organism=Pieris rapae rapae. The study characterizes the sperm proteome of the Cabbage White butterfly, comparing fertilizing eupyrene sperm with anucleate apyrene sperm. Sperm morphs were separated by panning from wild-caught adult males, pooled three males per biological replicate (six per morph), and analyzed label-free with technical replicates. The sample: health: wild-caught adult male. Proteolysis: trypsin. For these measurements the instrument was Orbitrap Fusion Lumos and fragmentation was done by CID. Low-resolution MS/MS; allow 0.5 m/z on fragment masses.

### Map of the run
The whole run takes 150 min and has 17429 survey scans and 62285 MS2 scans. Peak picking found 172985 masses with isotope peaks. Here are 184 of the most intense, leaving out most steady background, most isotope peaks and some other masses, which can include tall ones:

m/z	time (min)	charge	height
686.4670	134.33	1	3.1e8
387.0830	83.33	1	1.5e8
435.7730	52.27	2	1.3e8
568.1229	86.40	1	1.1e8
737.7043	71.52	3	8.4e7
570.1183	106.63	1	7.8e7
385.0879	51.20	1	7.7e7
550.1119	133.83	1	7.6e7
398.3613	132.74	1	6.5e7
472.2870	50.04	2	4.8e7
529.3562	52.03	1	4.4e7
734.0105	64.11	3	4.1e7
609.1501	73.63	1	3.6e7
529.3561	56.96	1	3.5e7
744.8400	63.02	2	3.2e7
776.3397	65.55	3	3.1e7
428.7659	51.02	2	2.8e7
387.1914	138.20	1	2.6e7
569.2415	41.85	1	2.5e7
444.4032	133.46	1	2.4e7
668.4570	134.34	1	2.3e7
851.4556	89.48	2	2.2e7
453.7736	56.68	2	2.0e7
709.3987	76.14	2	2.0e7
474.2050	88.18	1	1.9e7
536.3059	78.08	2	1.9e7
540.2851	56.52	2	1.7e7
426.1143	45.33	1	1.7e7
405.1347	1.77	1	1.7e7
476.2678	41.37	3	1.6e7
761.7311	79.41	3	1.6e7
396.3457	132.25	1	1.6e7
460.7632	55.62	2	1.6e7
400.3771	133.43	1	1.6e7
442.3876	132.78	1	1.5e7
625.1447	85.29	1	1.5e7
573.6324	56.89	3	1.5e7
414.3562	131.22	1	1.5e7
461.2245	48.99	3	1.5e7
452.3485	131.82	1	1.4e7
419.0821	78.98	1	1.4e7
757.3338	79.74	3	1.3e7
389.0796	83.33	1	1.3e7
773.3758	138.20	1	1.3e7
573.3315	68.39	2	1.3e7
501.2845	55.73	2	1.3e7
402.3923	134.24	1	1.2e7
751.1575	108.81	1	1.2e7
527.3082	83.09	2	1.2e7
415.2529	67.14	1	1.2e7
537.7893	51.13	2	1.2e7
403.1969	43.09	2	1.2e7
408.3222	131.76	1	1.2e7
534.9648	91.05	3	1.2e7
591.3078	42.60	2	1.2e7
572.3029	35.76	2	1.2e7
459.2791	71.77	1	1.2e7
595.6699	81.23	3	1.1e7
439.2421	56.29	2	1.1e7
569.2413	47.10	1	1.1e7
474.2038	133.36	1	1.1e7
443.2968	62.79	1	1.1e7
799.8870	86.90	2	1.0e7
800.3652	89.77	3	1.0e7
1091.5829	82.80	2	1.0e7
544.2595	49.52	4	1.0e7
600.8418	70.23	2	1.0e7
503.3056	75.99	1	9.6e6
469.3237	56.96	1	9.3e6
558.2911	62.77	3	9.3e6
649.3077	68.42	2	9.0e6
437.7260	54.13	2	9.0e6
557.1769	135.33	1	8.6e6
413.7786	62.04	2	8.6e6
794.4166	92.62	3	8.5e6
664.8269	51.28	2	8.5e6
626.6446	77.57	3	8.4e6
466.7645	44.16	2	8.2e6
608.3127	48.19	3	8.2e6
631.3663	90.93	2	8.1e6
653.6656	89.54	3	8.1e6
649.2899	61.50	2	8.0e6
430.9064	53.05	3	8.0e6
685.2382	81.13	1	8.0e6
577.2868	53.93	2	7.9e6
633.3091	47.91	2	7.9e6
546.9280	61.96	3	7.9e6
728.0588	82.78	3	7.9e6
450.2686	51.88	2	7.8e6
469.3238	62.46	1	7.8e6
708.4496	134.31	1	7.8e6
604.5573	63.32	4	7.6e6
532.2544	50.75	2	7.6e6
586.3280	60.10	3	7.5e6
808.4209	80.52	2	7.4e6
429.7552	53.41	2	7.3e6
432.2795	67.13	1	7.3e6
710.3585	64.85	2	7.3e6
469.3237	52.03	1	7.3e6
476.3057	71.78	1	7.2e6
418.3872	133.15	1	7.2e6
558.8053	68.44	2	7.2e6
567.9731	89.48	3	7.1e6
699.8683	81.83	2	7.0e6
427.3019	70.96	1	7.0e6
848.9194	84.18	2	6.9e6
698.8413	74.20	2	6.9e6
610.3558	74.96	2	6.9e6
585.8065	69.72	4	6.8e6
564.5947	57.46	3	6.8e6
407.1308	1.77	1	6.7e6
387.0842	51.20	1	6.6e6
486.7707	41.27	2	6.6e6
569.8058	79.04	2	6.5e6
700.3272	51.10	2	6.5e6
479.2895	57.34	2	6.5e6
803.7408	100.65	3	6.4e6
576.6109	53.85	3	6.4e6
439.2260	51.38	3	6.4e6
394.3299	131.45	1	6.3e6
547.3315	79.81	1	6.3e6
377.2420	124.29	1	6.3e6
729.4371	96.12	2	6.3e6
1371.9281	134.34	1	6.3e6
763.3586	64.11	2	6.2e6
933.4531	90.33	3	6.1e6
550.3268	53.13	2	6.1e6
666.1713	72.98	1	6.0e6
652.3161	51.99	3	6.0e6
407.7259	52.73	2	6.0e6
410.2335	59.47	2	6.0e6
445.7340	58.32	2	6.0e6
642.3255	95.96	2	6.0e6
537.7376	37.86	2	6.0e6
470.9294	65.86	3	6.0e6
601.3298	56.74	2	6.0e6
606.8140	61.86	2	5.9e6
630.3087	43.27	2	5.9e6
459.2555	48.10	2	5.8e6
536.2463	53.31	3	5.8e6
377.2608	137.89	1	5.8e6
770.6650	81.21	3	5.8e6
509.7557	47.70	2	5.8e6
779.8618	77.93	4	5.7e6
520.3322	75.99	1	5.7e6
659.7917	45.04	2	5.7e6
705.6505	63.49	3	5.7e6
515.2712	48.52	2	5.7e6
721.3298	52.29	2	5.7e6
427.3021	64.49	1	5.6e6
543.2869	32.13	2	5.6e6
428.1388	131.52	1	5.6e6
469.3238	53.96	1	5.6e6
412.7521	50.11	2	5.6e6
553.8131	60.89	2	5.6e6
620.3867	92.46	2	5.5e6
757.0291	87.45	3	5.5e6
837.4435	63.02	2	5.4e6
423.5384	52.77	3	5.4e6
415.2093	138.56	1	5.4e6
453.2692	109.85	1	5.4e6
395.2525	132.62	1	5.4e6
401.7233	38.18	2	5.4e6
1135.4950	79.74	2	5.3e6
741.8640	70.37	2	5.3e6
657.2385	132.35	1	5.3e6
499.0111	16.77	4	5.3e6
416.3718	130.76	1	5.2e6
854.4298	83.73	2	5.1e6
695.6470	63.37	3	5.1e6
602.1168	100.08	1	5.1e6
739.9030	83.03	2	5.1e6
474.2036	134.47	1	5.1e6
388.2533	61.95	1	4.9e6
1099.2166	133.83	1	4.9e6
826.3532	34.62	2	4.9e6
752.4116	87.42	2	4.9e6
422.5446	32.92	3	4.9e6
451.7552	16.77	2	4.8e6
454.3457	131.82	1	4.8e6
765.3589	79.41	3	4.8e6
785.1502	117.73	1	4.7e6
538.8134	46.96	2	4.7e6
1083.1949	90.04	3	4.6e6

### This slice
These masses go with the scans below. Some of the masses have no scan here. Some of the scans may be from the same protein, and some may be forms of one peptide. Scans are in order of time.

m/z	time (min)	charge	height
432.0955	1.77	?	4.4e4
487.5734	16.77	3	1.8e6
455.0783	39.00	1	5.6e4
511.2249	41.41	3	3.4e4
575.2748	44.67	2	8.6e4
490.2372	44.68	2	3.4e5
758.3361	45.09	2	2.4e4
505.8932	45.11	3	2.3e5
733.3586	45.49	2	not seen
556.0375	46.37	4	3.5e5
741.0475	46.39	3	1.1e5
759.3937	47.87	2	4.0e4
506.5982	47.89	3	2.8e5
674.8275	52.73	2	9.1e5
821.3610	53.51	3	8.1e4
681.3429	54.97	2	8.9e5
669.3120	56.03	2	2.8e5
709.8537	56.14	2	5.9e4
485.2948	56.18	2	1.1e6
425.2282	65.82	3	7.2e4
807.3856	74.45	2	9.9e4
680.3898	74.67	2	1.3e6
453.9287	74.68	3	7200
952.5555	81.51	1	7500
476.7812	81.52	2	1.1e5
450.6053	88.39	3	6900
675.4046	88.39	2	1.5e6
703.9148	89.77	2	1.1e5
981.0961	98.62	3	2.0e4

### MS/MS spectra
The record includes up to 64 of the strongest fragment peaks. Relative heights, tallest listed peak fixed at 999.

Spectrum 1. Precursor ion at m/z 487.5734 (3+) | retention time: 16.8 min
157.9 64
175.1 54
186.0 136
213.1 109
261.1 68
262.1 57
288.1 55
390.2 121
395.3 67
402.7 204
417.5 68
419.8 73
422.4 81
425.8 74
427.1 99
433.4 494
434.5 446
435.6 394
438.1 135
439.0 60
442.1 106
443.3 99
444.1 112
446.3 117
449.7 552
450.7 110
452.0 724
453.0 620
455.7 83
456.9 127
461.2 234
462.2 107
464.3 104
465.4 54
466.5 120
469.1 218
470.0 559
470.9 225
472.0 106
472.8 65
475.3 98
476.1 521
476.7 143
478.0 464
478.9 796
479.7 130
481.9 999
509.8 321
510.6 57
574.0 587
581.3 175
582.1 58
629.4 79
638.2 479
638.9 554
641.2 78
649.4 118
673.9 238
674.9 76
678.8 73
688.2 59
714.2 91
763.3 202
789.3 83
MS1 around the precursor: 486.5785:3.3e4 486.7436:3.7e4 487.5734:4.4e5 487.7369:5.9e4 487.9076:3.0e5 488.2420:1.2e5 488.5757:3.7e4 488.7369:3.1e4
Putative peptide: NAEKDREEVQSR
Probability correct: 99%
From: Uncharacterized protein (PIBRA_LOCUS14461, A0A9P0U436, Pieris brassicae)
Identified fragments:
| m/z | ion |
|---|---|
| 175.1 | y1 |
| 186.0 | b2 |
| 390.2 | y3 |
| 422.4 | b7++ |
| 449.7 | y11+++ |
| 452.0 | y7++ |
| 481.9 | prec-H2O+++ |
| 509.8 | y8++ |
| 574.0 | y9++ |
| 629.4 | y10-H2O++ |
| 638.2 | y10++ |
| 673.9 | y11++ |
| 714.2 | b6 |

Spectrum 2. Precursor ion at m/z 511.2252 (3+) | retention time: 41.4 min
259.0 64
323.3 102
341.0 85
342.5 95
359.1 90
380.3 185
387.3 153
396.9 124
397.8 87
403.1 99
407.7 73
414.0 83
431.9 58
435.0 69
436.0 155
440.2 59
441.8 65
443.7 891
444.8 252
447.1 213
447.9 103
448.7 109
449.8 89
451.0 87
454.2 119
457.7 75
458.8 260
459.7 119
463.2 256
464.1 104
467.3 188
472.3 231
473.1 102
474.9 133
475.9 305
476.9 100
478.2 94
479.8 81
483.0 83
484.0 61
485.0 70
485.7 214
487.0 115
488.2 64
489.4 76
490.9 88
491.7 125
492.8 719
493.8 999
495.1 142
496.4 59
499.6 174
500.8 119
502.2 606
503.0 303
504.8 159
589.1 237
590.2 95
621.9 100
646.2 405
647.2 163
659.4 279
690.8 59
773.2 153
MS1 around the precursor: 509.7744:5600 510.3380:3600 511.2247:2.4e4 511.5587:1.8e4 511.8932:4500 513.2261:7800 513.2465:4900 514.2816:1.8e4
Putative peptide: M(+15.99)HEC(+57.02)AQLGGELDR
Probability correct: 98%
From: Uncharacterized protein (PIBRA_LOCUS14461, A0A9P0U436, Pieris brassicae)
Identified fragments:
| m/z | ion |
|---|---|
| 380.3 | y7++ |
| 387.3 | b6++ |
| 403.1 | y3 |
| 414.0 | b3 |
| 443.7 | b7++ |
| 472.3 | b8++ |
| 479.8 | y9++ |
| 589.1 | y5 |
| 590.2 | y5 isotope |
| 621.9 | b11++ |
| 646.2 | y6 |
| 647.2 | y6 isotope |
| 773.2 | b6 |

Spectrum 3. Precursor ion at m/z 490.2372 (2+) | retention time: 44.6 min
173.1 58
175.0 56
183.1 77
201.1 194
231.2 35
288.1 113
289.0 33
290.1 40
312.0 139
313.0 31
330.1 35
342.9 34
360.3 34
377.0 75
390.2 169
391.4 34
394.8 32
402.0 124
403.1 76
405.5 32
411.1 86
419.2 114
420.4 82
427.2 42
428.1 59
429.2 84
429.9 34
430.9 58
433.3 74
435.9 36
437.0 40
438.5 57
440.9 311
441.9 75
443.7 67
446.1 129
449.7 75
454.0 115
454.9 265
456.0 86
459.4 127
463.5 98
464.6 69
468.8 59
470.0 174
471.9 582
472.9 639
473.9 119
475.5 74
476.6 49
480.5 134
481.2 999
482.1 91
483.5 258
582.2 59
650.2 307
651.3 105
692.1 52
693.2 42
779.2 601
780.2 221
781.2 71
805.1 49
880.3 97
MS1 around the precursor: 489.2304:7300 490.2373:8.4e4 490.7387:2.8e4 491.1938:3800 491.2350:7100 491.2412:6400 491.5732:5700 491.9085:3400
Putative peptide: VTEC(+57.02)AMLR
Probability correct: 80%
Other candidates: anything else, 20%
From: Uncharacterized protein (PIBRA_LOCUS14461, A0A9P0U436, Pieris brassicae), if the peptide is right
Identified fragments:
| m/z | ion |
|---|---|
| 173.1 | a2 |
| 175.0 | y1 |
| 183.1 | b2-H2O |
| 201.1 | b2 |
| 288.1 | y2 |
| 312.0 | b3-H2O |
| 330.1 | b3 |
| 390.2 | y6++ |
| 402.0 | y3-NH3 |
| 419.2 | y3 |
| 440.9 | y7++ |
| 481.2 | prec-H2O++ |
| 650.2 | y5 |
| 651.3 | y5 isotope |
| 692.1 | b6 |
| 779.2 | y6 |
| 780.2 | y6 isotope |
| 880.3 | y7 |

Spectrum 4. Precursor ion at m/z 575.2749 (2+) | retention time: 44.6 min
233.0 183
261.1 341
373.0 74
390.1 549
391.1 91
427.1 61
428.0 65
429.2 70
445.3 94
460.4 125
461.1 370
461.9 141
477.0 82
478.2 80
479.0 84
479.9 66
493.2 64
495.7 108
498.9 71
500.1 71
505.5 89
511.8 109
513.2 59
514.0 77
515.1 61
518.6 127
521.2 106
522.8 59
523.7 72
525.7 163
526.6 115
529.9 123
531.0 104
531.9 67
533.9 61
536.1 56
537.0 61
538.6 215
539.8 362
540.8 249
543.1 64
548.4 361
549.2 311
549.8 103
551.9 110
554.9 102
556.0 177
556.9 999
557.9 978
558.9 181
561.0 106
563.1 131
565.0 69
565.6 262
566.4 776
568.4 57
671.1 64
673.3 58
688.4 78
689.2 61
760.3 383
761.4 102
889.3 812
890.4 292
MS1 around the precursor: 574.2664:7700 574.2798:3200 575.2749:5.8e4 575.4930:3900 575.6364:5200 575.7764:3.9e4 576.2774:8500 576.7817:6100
Putative peptide: MEESVLANEK
Probability correct: 95%
From: Uncharacterized protein (PIBRA_LOCUS14461, A0A9P0U436, Pieris brassicae)
Identified fragments:
| m/z | ion |
|---|---|
| 233.0 | a2 |
| 261.1 | b2 |
| 390.1 | y3 or b3 |
| 445.3 | y8++ |
| 461.1 | y4 |
| 461.9 | y4 isotope |
| 477.0 | b4 |
| 566.4 | prec-H2O++ |
| 671.1 | b6-H2O |
| 673.3 | y6 |
| 760.3 | y7 or b7 |
| 889.3 | y8 |
| 890.4 | y8 isotope |

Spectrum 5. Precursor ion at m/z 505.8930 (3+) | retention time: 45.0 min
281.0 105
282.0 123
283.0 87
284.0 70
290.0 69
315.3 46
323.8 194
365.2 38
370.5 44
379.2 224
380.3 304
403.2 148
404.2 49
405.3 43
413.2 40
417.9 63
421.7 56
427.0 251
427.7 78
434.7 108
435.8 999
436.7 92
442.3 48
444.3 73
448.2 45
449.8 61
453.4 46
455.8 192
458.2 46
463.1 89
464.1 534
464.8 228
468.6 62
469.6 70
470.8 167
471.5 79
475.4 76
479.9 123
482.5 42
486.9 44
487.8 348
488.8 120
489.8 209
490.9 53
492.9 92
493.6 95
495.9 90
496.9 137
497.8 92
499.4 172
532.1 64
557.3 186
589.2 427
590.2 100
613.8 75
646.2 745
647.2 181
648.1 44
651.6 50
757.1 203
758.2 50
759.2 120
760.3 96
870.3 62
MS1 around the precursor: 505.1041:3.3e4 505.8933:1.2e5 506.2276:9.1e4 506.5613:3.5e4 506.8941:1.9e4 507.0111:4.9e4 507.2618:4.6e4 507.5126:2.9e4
Relative to scan 2, this peptide measures about 16.00 Da lighter. The peaks in common include that scan's y3, y5, y6, y7++ and y9++. Shifted by that mass, divided by the ion's charge: scan 2's b6 to 757.1, b6++ to 379.2, b7++ to 435.8, b8++ to 464.1, b11++ to 613.8.
Putative peptide: MHEC(+57.02)AQLGGELDR
Probability correct: 99%
From: Uncharacterized protein (PIBRA_LOCUS14461, A0A9P0U436, Pieris brassicae)
Identified fragments:
| m/z | ion |
|---|---|
| 290.0 | y2 |
| 323.8 | y6++ |
| 379.2 | b6++ |
| 380.3 | y7++ |
| 403.2 | y3 |
| 404.2 | y3 isotope |
| 435.8 | b7++ |
| 444.3 | y8++ |
| 464.1 | b8++ |
| 470.8 | y9-H2O++ |
| 479.9 | y9++ |
| 492.9 | b9++ |
| 532.1 | y4 |
| 557.3 | b10++ |
| 589.2 | y5 |
| 590.2 | y5 isotope |
| 613.8 | b11++ |
| 646.2 | y6 |
| 647.2 | y6 isotope |
| 757.1 | b6 |
| 758.2 | b6 isotope |
| 759.2 | y7 |
| 870.3 | b7 |

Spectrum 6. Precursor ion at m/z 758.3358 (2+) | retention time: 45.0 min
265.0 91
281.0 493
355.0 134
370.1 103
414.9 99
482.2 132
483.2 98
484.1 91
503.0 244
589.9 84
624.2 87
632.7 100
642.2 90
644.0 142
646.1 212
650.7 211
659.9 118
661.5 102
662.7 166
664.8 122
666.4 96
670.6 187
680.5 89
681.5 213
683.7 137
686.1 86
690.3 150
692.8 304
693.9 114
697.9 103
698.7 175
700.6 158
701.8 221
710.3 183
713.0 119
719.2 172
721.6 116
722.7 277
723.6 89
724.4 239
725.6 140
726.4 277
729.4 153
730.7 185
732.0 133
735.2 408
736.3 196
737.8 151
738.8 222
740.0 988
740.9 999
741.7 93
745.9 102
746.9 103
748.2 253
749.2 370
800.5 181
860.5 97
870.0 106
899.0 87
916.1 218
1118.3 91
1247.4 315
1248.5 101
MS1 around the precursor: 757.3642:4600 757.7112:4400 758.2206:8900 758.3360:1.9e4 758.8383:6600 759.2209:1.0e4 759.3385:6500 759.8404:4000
Putative peptide: MHEC(+57.02)AQLGGELDR
Probability correct: 90%
From: Uncharacterized protein (PIBRA_LOCUS14461, A0A9P0U436, Pieris brassicae)
Identified fragments:
| m/z | ion |
|---|---|
| 370.1 | a3 |
| 692.8 | y12++ |
| 749.2 | prec-H2O++ |
| 1247.4 | y11 |
| 1248.5 | y11 isotope |

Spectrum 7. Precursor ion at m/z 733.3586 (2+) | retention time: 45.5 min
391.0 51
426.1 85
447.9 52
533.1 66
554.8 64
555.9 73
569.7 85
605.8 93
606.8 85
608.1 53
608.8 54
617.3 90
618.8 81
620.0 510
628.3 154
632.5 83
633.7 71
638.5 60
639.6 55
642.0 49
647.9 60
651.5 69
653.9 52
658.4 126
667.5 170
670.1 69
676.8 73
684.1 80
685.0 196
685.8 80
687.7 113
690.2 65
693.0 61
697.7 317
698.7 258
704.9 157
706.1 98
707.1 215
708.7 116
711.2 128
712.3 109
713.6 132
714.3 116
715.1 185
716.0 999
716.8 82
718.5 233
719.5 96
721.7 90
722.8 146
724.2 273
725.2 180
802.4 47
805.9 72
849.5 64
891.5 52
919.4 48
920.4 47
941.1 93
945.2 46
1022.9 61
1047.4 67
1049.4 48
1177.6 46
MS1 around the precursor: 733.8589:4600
Putative peptide: KC(+57.02)MQTTVAELER
Probability correct: 90%
From: Uncharacterized protein (PIBRA_LOCUS14461, A0A9P0U436, Pieris brassicae)
Identified fragments:
| m/z | ion |
|---|---|
| 617.3 | y5 |
| 716.0 | y6 |
| 716.8 | y6 isotope |
| 724.2 | prec-H2O++ |
| 849.5 | b7 |
| 1049.4 | b9 |
| 1177.6 | y10 |

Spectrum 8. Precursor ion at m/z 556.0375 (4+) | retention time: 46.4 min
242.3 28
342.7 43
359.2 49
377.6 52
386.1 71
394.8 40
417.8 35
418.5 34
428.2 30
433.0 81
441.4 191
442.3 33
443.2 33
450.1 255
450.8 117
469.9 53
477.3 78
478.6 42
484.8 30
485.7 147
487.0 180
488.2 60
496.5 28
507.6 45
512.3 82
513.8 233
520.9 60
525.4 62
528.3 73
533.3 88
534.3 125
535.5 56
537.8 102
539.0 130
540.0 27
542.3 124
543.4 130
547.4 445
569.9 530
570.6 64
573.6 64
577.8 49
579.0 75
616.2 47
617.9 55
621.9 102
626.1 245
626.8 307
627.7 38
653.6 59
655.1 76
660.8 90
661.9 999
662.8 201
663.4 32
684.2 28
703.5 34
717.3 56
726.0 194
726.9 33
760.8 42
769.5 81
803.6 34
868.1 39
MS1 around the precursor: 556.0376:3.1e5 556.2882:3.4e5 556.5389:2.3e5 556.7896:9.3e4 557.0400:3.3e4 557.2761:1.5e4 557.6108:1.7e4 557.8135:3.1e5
Putative peptide: LKDAQQSQAIAEHNAEQLAR
Probability correct: 99%
From: Uncharacterized protein (PIBRA_LOCUS14461, A0A9P0U436, Pieris brassicae)
Identified fragments:
| m/z | ion |
|---|---|
| 242.3 | b2 |
| 359.2 | y3 |
| 428.2 | b4 |
| 450.1 | b8++ |
| 485.7 | b9++ |
| 533.3 | b10-H2O++ |
| 542.3 | b10++ |
| 569.9 | y10++ |
| 621.9 | b17+++ |
| 626.8 | y11++ |
| 660.8 | y18+++ |
| 661.9 | y12++ |
| 726.0 | y13++ |
| 769.5 | y14++ |
| 868.1 | b16++ |

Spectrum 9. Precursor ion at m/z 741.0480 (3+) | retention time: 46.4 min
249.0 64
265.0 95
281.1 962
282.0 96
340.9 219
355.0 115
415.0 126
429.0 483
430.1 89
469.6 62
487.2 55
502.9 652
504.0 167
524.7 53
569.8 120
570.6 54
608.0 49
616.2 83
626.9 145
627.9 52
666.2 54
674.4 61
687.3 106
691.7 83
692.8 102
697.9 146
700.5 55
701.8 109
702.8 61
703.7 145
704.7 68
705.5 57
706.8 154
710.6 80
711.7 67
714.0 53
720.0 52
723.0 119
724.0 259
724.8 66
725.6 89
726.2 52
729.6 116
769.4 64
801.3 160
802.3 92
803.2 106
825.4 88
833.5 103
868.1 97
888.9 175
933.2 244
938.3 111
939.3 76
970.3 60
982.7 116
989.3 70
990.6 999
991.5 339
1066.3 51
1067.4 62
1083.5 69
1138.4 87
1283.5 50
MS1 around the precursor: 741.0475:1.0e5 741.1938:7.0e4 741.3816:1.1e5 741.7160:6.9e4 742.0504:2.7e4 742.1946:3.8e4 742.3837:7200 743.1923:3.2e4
Same neutral mass as scan 8, at another charge and at about the same time. The peaks in common include that scan's b16++, y10++, y13++ and y14++.
Putative peptide: LKDAQQSQAIAEHNAEQLAR
Probability correct: 99%
From: Uncharacterized protein (PIBRA_LOCUS14461, A0A9P0U436, Pieris brassicae)
Identified fragments:
| m/z | ion |
|---|---|
| 469.6 | y8++ |
| 487.2 | y4 |
| 569.8 | y10++ |
| 616.2 | y5 |
| 666.2 | b6-H2O |
| 687.3 | y6 |
| 701.8 | b13-H2O++ |
| 710.6 | b13++ |
| 725.6 | y13++ |
| 769.4 | y14++ |
| 801.3 | y7 |
| 802.3 | y7 isotope |
| 803.2 | b15++ |
| 833.5 | y15++ |
| 868.1 | b16++ |
| 933.2 | y17++ |
| 938.3 | y8 |
| 939.3 | y8 isotope |
| 970.3 | b9 |
| 990.6 | y18++ |
| 1067.4 | y9 |
| 1083.5 | b10 |
| 1138.4 | y10 |
| 1283.5 | b12 |

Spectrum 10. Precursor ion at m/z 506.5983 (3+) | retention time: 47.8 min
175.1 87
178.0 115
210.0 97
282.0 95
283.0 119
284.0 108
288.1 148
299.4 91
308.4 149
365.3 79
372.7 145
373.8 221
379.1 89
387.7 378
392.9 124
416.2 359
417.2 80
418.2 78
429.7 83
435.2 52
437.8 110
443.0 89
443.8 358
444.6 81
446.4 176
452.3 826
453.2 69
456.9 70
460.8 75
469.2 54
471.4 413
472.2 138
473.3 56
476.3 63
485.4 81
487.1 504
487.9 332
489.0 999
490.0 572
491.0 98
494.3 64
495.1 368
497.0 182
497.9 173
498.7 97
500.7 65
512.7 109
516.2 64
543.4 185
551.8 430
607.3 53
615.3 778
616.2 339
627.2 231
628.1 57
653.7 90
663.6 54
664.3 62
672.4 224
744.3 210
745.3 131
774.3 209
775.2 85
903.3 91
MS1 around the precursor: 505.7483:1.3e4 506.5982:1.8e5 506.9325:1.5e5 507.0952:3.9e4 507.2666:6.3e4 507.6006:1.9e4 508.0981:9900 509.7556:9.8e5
Putative peptide: RLNENFEQAQLR
Probability correct: 99%
From: Uncharacterized protein (PIBRA_LOCUS14461, A0A9P0U436, Pieris brassicae)
Identified fragments:
| m/z | ion |
|---|---|
| 175.1 | y1 |
| 288.1 | y2 |
| 372.7 | y6++ |
| 387.7 | b6++ |
| 416.2 | y3 |
| 417.2 | y3 isotope |
| 446.4 | y7++ |
| 452.3 | b7++ |
| 469.2 | y4-H2O |
| 487.1 | y4 |
| 494.3 | y8-H2O++ |
| 495.1 | b4-H2O |
| 500.7 | prec-H2O+++ |
| 516.2 | b8++ |
| 551.8 | b9++ |
| 615.3 | y5 |
| 616.2 | y5 isotope |
| 627.2 | b5 |
| 628.1 | b5 isotope |
| 672.4 | b11++ or y11-H2O++ |
| 744.3 | y6 |
| 745.3 | y6 isotope |
| 774.3 | b6 |
| 775.2 | b6 isotope |
| 903.3 | b7 |

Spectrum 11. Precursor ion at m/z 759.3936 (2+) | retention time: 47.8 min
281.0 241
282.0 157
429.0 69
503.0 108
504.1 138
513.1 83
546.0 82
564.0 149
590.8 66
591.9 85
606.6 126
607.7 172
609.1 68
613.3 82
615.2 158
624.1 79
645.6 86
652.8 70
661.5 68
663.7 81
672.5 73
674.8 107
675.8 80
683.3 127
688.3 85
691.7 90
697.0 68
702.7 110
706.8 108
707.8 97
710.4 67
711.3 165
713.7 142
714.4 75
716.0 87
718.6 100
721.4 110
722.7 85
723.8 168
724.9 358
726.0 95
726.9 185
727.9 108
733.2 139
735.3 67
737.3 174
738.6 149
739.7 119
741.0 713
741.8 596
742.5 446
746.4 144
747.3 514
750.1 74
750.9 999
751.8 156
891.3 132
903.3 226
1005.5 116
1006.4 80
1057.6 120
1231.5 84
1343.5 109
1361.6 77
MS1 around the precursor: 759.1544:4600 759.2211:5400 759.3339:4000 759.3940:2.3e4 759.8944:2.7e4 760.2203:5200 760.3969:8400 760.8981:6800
Putative peptide: RLNENFEQAQLR
Probability correct: 90%
From: Uncharacterized protein (PIBRA_LOCUS14461, A0A9P0U436, Pieris brassicae)
Identified fragments:
| m/z | ion |
|---|---|
| 513.1 | b4 |
| 609.1 | b5-H2O |
| 615.2 | y5 |
| 891.3 | y7 |
| 903.3 | b7 |
| 1005.5 | y8 |
| 1006.4 | y8 isotope |
| 1231.5 | y10-NH3 |
| 1343.5 | b11 |
| 1361.6 | y11 |

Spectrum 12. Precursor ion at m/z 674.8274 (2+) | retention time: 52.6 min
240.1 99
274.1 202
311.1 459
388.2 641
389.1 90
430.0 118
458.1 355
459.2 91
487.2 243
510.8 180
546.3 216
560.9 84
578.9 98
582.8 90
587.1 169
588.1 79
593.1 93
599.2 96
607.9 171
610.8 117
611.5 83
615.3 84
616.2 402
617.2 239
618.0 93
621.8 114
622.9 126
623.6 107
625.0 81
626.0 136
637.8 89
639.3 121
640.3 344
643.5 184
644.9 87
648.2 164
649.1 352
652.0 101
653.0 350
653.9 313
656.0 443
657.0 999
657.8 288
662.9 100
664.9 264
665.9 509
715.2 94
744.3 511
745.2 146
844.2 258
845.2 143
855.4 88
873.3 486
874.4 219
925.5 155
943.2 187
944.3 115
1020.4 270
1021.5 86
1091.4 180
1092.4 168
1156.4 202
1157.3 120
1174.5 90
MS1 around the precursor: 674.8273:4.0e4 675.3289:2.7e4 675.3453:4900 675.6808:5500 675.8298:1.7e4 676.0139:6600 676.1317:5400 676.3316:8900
Putative peptide: EQAFEQEVNVR
Probability correct: 99%
From: Uncharacterized protein (PIBRA_LOCUS14461, A0A9P0U436, Pieris brassicae)
Identified fragments:
| m/z | ion |
|---|---|
| 240.1 | b2-H2O |
| 274.1 | y2 |
| 311.1 | b3-H2O |
| 388.2 | y3 |
| 389.1 | y3 isotope |
| 458.1 | b4-H2O |
| 459.2 | b4-H2O isotope |
| 487.2 | y4 |
| 510.8 | y8++ |
| 546.3 | y9++ |
| 587.1 | b5-H2O |
| 599.2 | y5-NH3 |
| 616.2 | y5 |
| 665.9 | prec-H2O++ |
| 715.2 | b6-H2O |
| 744.3 | y6 |
| 745.2 | y6 isotope |
| 844.2 | b7-H2O |
| 855.4 | y7-H2O |
| 873.3 | y7 |
| 874.4 | y7 isotope |
| 1020.4 | y8 |
| 1021.5 | y8 isotope |
| 1091.4 | y9 |
| 1156.4 | b10-H2O |
| 1157.3 | b10-H2O isotope |
| 1174.5 | b10 |

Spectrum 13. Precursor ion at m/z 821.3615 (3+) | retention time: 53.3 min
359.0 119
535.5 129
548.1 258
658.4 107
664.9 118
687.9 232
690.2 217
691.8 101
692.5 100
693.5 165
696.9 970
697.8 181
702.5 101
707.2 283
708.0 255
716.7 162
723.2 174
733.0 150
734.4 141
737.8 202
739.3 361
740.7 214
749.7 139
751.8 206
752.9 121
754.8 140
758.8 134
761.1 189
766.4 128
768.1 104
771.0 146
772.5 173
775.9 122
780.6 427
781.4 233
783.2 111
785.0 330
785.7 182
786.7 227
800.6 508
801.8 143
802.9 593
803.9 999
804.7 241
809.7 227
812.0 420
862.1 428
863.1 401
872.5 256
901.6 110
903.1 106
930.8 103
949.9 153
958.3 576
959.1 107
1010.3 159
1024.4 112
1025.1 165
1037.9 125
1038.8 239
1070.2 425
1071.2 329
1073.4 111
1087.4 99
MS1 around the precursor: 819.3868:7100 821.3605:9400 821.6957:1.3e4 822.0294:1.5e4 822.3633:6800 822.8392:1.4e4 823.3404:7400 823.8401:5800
Putative peptide: AC(+57.02)GVC(+57.02)PPC(+57.02)PAPC(+57.02)NPNAPPTPAEK
Probability correct: 90%
From: Uncharacterized protein (PIBRA_LOCUS14461, A0A9P0U436, Pieris brassicae)
Identified fragments:
| m/z | ion |
|---|---|
| 548.1 | b5 |
| 696.9 | y13++ |
| 739.3 | y7 |
| 780.6 | y15++ |
| 862.1 | b16++ |
| 958.3 | y18++ |
| 1037.9 | y19++ |
| 1070.2 | b10 |
| 1071.2 | b10 isotope |
| 1087.4 | y20++ |

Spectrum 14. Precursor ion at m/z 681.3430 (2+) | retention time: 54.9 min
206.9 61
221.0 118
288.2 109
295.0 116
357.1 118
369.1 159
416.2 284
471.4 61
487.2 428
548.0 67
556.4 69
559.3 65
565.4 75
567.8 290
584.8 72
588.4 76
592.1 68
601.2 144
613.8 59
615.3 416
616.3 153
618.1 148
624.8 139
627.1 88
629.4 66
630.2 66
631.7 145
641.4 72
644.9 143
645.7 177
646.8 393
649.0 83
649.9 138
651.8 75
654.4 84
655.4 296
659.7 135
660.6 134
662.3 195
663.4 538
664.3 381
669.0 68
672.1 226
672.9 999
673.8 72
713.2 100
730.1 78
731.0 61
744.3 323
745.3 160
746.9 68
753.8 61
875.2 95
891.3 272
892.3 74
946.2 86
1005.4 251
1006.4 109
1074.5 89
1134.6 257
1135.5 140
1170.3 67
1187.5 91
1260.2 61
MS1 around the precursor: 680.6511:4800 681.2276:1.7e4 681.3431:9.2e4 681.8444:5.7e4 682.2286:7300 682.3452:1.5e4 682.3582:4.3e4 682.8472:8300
Against scan 11, this peptide measures about 156.10 Da lighter. Recurring here: that scan's y5, y7 and y8. Moved by the same mass: that scan's b4 to 357.1 (b3 here), b11 to 1187.5 (b10 here).
Putative peptide: LNENFEQAQLR
Probability correct: 99%
From: Uncharacterized protein (PIBRA_LOCUS14461, A0A9P0U436, Pieris brassicae)
Identified fragments:
| m/z | ion |
|---|---|
| 288.2 | y2 |
| 357.1 | b3 |
| 416.2 | y3 |
| 487.2 | y4 |
| 567.8 | y9++ |
| 601.2 | b5-NH3 |
| 615.3 | y5 |
| 616.3 | y5 isotope |
| 618.1 | b5 |
| 624.8 | y10++ |
| 672.1 | prec-H2O++ |
| 730.1 | b6-NH3 |
| 744.3 | y6 |
| 745.3 | y6 isotope |
| 875.2 | b7 |
| 891.3 | y7 |
| 892.3 | y7 isotope |
| 946.2 | b8 |
| 1005.4 | y8 |
| 1006.4 | y8 isotope |
| 1074.5 | b9 |
| 1134.6 | y9 |
| 1135.5 | y9 isotope |
| 1170.3 | b10-NH3 |
| 1187.5 | b10 |

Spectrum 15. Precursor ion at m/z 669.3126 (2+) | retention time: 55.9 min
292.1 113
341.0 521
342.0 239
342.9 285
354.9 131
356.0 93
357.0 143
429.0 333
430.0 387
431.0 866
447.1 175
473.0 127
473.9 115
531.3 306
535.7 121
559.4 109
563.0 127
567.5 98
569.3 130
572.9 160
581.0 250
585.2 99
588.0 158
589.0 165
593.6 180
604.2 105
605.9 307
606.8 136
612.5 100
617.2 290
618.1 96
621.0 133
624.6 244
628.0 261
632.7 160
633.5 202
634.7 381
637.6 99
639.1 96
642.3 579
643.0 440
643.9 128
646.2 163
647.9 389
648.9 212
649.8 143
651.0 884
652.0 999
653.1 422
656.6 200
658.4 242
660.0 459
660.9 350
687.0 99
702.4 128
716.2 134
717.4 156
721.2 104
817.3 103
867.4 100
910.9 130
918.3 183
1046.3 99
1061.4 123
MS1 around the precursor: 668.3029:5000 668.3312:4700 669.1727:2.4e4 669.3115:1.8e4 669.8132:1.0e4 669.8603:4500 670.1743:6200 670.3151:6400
Putative peptide: C(+57.02)MQTTVAELER
Probability correct: 90%
From: Uncharacterized protein (PIBRA_LOCUS14461, A0A9P0U436, Pieris brassicae)
Identified fragments:
| m/z | ion |
|---|---|
| 292.1 | b2 |
| 604.2 | b5-H2O |
| 617.2 | y5 |
| 618.1 | y5 isotope |
| 660.0 | prec-H2O++ |
| 721.2 | b6 |
| 817.3 | y7 |
| 918.3 | y8 |

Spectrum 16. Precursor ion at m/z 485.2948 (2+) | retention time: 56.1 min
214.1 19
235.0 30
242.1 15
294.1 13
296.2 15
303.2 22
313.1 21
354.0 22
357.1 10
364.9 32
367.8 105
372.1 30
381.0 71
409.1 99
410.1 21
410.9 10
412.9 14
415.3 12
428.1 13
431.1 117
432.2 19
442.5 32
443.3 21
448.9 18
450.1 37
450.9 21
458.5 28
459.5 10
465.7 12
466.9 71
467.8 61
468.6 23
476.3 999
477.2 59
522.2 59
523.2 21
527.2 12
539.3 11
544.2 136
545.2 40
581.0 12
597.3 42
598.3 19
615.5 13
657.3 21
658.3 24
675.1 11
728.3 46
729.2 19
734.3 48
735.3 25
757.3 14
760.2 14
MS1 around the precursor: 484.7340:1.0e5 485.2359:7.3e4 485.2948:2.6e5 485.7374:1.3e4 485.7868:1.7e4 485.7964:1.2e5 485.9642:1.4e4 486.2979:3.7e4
Putative peptide: QIALLQQR
Probability correct: 98%
From: Uncharacterized protein (PIBRA_LOCUS14461, A0A9P0U436, Pieris brassicae)
Identified fragments:
| m/z | ion |
|---|---|
| 303.2 | y2 |
| 313.1 | b3 |
| 409.1 | b4-NH3 |
| 410.1 | b4-NH3 isotope |
| 431.1 | y3 |
| 432.2 | y3 isotope |
| 476.3 | prec-H2O++ |
| 522.2 | b5-NH3 |
| 523.2 | b5-NH3 isotope |
| 544.2 | y4 |
| 545.2 | y4 isotope |
| 657.3 | y5 |
| 728.3 | y6 |
| 729.2 | y6 isotope |

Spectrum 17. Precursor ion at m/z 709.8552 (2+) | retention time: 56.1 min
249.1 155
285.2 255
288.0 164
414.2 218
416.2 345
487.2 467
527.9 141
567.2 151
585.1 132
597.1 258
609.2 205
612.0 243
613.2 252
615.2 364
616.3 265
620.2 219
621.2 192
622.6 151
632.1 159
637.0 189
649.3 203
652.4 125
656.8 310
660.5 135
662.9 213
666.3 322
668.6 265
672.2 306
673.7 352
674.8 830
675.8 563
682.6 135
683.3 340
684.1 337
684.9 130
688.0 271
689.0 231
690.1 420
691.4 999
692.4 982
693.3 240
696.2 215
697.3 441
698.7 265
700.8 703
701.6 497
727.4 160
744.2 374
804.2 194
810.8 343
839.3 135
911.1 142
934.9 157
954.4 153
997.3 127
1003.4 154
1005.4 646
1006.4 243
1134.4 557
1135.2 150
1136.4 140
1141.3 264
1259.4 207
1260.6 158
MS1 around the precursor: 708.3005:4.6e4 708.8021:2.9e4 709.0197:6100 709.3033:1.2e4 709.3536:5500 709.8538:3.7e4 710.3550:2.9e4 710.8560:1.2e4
Compared with scan 14, the neutral mass is about 57.02 Da heavier. Recurring here: scan 14's y2, y3, y4, y5, y6, y8 and y9. Shifted by that mass: that scan's b3 to 414.2, b8 to 1003.4.
Putative peptide: (+57.02)-LNENFEQAQLR
Probability correct: 70%
Other candidates: anything else, 30%
From: Uncharacterized protein (PIBRA_LOCUS14461, A0A9P0U436, Pieris brassicae), if the peptide is right
Identified fragments:
| m/z | ion |
|---|---|
| 285.2 | b2 |
| 288.0 | y2 |
| 414.2 | b3 |
| 416.2 | y3 |
| 487.2 | y4 |
| 615.2 | y5 |
| 700.8 | prec-H2O++ |
| 744.2 | y6 |
| 804.2 | b6 |
| 1003.4 | b8 |
| 1005.4 | y8 |
| 1006.4 | y8 isotope |
| 1134.4 | y9 |
| 1135.2 | y9 isotope |

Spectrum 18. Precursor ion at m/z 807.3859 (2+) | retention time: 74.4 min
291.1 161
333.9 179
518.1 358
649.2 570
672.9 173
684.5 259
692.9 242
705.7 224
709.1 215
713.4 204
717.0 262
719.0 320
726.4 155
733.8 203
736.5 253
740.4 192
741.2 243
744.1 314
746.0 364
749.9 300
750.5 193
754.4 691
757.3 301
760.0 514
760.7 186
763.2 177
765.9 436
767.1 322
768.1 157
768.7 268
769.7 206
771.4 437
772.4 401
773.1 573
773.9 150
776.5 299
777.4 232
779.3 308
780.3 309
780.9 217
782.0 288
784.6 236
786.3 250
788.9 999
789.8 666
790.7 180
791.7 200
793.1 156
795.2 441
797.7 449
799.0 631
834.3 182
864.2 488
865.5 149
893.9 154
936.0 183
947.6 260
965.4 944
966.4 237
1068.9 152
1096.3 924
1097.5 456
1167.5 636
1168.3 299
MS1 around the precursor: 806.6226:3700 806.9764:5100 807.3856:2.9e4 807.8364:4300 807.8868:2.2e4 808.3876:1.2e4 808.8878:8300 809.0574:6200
Putative peptide: FEGLAMTTNMNLGSK
Probability correct: 99%
From: Uncharacterized protein (PIBRA_LOCUS14461, A0A9P0U436, Pieris brassicae)
Identified fragments:
| m/z | ion |
|---|---|
| 291.1 | y3 |
| 333.9 | b3 |
| 518.1 | b5 or y5 |
| 649.2 | y6 or b6 |
| 733.8 | y14++ |
| 763.2 | y7 |
| 864.2 | y8 |
| 965.4 | y9 |
| 966.4 | y9 isotope |
| 1096.3 | y10 |
| 1097.5 | y10 isotope |
| 1167.5 | y11 |
| 1168.3 | y11 isotope |

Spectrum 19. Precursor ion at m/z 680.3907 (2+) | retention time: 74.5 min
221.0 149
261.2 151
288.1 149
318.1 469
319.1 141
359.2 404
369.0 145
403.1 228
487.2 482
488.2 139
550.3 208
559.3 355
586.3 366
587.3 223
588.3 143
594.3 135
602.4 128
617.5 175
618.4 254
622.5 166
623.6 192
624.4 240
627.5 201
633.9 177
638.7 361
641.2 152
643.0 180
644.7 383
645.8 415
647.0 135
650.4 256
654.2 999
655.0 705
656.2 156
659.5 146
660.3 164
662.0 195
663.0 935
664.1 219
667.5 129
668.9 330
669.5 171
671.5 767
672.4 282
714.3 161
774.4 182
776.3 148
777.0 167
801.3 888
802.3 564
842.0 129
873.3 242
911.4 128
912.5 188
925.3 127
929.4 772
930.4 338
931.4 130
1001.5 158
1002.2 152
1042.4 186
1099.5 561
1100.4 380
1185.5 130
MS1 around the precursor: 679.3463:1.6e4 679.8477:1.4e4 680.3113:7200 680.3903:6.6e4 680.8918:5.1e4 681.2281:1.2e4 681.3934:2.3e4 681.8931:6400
Putative peptide: IFGLQSQVQALR
Probability correct: 99%
From: Uncharacterized protein (PIBRA_LOCUS14461, A0A9P0U436, Pieris brassicae)
Identified fragments:
| m/z | ion |
|---|---|
| 261.2 | b2 |
| 288.1 | y2 |
| 318.1 | b3 |
| 359.2 | y3 |
| 403.1 | a4 |
| 487.2 | y4 |
| 488.2 | y4 isotope |
| 550.3 | y10++ |
| 559.3 | b5 |
| 586.3 | y5 |
| 671.5 | prec-H2O++ |
| 714.3 | y6 |
| 774.4 | b7 |
| 801.3 | y7 |
| 802.3 | y7 isotope |
| 873.3 | b8 |
| 911.4 | y8-H2O |
| 912.5 | y8-NH3 |
| 929.4 | y8 |
| 930.4 | y8 isotope |
| 1001.5 | b9 |
| 1042.4 | y9 |
| 1099.5 | y10 |
| 1100.4 | y10 isotope |
| 1185.5 | b11 |

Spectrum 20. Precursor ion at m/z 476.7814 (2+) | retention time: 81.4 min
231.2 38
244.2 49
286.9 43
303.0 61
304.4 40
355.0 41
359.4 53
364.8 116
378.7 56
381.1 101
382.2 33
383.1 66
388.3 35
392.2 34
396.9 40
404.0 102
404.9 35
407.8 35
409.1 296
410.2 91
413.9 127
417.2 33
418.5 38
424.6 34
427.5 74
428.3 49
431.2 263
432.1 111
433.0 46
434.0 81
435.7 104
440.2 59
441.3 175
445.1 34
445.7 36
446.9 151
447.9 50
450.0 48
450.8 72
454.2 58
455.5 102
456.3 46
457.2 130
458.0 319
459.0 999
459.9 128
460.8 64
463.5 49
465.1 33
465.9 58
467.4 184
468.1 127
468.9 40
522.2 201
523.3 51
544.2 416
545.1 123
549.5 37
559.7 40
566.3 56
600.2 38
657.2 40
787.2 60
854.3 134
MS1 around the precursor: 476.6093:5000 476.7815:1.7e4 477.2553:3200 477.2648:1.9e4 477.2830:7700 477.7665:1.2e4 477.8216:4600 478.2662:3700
Relative to scan 16, the neutral mass is about 17.03 Da lighter. Recurring here: scan 16's y2, y3, y4 and y5.
Putative peptide: (-17.03)-QIALLQQR
Probability correct: 95%
From: Uncharacterized protein (PIBRA_LOCUS14461, A0A9P0U436, Pieris brassicae)
Identified fragments:
| m/z | ion |
|---|---|
| 303.0 | y2 |
| 364.8 | y6++ |
| 381.1 | a4 |
| 392.2 | b4-NH3 |
| 409.1 | b4 |
| 410.2 | b4 isotope |
| 431.2 | y3 |
| 522.2 | b5 |
| 523.3 | b5 isotope |
| 544.2 | y4 |
| 545.1 | y4 isotope |
| 657.2 | y5 |

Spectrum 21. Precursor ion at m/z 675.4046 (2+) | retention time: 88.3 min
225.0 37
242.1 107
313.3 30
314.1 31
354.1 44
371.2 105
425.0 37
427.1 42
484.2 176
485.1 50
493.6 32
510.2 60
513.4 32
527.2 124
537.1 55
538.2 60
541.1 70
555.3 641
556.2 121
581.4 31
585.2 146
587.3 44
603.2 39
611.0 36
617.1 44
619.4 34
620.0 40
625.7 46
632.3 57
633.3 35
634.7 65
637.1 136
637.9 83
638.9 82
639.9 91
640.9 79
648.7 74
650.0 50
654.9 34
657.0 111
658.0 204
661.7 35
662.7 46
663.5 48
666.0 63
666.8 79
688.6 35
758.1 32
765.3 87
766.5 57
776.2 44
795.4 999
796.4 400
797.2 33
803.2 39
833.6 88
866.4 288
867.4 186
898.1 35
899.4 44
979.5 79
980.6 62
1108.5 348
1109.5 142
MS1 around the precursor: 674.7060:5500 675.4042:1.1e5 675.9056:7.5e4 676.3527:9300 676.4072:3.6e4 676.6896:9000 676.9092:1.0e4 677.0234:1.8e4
Putative peptide: LQELAPIPDLLK
Probability correct: 90%
From: Uncharacterized protein (PIBRA_LOCUS14461, A0A9P0U436, Pieris brassicae)
Identified fragments:
| m/z | ion |
|---|---|
| 225.0 | b2-NH3 |
| 242.1 | b2 |
| 354.1 | b3-NH3 |
| 371.2 | b3 |
| 484.2 | b4 |
| 485.1 | b4 isotope |
| 527.2 | a5 |
| 538.2 | b5-NH3 |
| 555.3 | b5 |
| 556.2 | b5 isotope |
| 585.2 | y5 |
| 765.3 | b7 |
| 795.4 | y7 |
| 796.4 | y7 isotope |
| 866.4 | y8 |
| 867.4 | y8 isotope |
| 979.5 | y9 |
| 980.6 | y9 isotope |
| 1108.5 | y10 |
| 1109.5 | y10 isotope |

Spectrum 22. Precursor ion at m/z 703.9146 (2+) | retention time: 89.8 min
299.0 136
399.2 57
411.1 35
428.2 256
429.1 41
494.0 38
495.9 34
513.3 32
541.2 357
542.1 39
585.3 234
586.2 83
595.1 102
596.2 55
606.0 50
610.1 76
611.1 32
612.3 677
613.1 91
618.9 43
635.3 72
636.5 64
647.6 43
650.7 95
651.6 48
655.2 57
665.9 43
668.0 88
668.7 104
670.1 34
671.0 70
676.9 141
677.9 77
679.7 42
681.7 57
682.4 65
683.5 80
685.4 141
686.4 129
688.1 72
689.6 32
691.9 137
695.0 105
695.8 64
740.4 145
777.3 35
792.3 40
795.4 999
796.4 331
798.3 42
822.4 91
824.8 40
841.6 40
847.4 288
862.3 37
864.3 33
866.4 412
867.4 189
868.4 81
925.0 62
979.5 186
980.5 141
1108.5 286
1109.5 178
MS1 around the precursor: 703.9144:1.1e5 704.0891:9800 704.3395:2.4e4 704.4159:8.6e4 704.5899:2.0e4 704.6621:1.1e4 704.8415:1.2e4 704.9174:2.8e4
Against scan 21, the neutral mass is about 57.02 Da heavier. Shared peaks include scan 21's y5, y7, y8, y9 and y10. Shifted by that mass: scan 21's b2 to 299.0, b3 to 428.2, b4 to 541.2, b5 to 612.3, b7 to 822.4.
Putative peptide: (+57.02)-LQELAPIPDLLK
Probability correct: 70%
Other candidates: anything else, 30%
From: Uncharacterized protein (PIBRA_LOCUS14461, A0A9P0U436, Pieris brassicae), if the peptide is right
Identified fragments:
| m/z | ion |
|---|---|
| 299.0 | b2 |
| 411.1 | b3-NH3 |
| 428.2 | b3 |
| 429.1 | b3 isotope |
| 513.3 | a4 |
| 541.2 | b4 |
| 542.1 | b4 isotope |
| 585.3 | y5 |
| 586.2 | y5 isotope |
| 595.1 | b5-NH3 |
| 612.3 | b5 |
| 613.1 | b5 isotope |
| 618.9 | y11++ |
| 695.0 | prec-H2O++ |
| 777.3 | y7-H2O |
| 795.4 | y7 |
| 796.4 | y7 isotope |
| 822.4 | b7 |
| 866.4 | y8 |
| 867.4 | y8 isotope |
| 979.5 | y9 |
| 980.5 | y9 isotope |
| 1108.5 | y10 |
| 1109.5 | y10 isotope |

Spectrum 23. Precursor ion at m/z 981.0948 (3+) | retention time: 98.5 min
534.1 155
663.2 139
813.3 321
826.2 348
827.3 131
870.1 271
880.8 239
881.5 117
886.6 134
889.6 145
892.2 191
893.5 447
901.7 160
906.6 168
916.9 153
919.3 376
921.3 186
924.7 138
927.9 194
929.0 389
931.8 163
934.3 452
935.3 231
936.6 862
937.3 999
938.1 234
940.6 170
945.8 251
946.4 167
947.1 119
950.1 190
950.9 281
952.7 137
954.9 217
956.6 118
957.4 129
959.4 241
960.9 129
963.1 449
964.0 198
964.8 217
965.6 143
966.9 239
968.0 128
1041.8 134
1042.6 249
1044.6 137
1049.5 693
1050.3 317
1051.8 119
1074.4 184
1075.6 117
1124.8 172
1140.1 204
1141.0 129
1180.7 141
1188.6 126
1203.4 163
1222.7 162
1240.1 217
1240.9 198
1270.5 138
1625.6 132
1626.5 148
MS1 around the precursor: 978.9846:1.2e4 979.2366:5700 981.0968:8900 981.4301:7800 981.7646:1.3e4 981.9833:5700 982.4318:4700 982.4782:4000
Putative peptide: (+42.01)-MDIYFVDNGRQDEIETFYEAC(+57.02)QR
Probability correct: 90%
From: Uncharacterized protein (PMACD_LOCUS3967, A0A821PNN0, Pieris macdunnoughi)
Identified fragments:
| m/z | ion |
|---|---|
| 534.1 | y4 |
| 663.2 | y5 |
| 813.3 | b13++ |
| 826.2 | y6 |
| 827.3 | y6 isotope |
| 870.1 | b14++ |
| 934.3 | b15++ |
| 1049.5 | b17-H2O++ |
| 1074.4 | y8 |
| 1075.6 | y8 isotope |
| 1140.1 | b18++ |
| 1203.4 | y9 |
| 1240.1 | b20++ |
| 1270.5 | y20++ |
| 1625.6 | b13 |
| 1626.5 | b13 isotope |

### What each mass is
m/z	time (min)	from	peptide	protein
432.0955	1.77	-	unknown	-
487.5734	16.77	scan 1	NAEKDREEVQSR	Uncharacterized protein (A0A9P0U436)
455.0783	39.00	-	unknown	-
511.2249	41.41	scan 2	M(+15.99)HEC(+57.02)AQLGGELDR	Uncharacterized protein (A0A9P0U436)
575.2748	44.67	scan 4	MEESVLANEK	Uncharacterized protein (A0A9P0U436)
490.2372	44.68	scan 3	VTEC(+57.02)AMLR (uncertain)	Uncharacterized protein (A0A9P0U436), if the peptide is right
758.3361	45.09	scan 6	MHEC(+57.02)AQLGGELDR	Uncharacterized protein (A0A9P0U436)
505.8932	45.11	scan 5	MHEC(+57.02)AQLGGELDR	Uncharacterized protein (A0A9P0U436)
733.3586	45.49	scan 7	KC(+57.02)MQTTVAELER	Uncharacterized protein (A0A9P0U436)
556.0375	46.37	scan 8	LKDAQQSQAIAEHNAEQLAR	Uncharacterized protein (A0A9P0U436)
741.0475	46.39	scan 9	LKDAQQSQAIAEHNAEQLAR	Uncharacterized protein (A0A9P0U436)
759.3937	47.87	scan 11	RLNENFEQAQLR	Uncharacterized protein (A0A9P0U436)
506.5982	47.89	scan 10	RLNENFEQAQLR	Uncharacterized protein (A0A9P0U436)
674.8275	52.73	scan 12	EQAFEQEVNVR	Uncharacterized protein (A0A9P0U436)
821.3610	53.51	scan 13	AC(+57.02)GVC(+57.02)PPC(+57.02)PAPC(+57.02)NPNAPPTPAEK	Uncharacterized protein (A0A9P0U436)
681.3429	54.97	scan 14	LNENFEQAQLR	Uncharacterized protein (A0A9P0U436)
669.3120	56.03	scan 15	C(+57.02)MQTTVAELER	Uncharacterized protein (A0A9P0U436)
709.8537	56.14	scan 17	(+57.02)-LNENFEQAQLR (uncertain)	Uncharacterized protein (A0A9P0U436), if the peptide is right
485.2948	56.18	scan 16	QIALLQQR	Uncharacterized protein (A0A9P0U436)
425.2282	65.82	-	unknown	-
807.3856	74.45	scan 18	FEGLAMTTNMNLGSK	Uncharacterized protein (A0A9P0U436)
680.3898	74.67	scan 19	IFGLQSQVQALR	Uncharacterized protein (A0A9P0U436)
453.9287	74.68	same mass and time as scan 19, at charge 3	IFGLQSQVQALR	Uncharacterized protein (A0A9P0U436)
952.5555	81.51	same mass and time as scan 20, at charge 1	(-17.03)-QIALLQQR	Uncharacterized protein (A0A9P0U436)
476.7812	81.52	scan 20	(-17.03)-QIALLQQR	Uncharacterized protein (A0A9P0U436)
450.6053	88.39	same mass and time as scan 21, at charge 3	LQELAPIPDLLK	Uncharacterized protein (A0A9P0U436)
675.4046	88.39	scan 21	LQELAPIPDLLK	Uncharacterized protein (A0A9P0U436)
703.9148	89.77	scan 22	(+57.02)-LQELAPIPDLLK (uncertain)	Uncharacterized protein (A0A9P0U436), if the peptide is right
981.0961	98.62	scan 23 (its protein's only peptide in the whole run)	(+42.01)-MDIYFVDNGRQDEIETFYEAC(+57.02)QR	Uncharacterized protein (A0A821PNN0) (rests on one peptide)

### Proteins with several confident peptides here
- Scans 1, 2, 4, 5, 6, 7, 8, 9, 10, 11, 12, 13, 14, 15, 16, 18, 19, 20 and 21: 14 peptides of Uncharacterized protein (PIBRA_LOCUS14461, A0A9P0U436, Pieris brassicae). These scans cover residues 429-451, 509-534, 611-622, 628-647, 684-691, 716-725, 731-743, 764-775, 786-797 and 804-827 of its 852 residues. Scans 3, 17 and 22 may belong here too.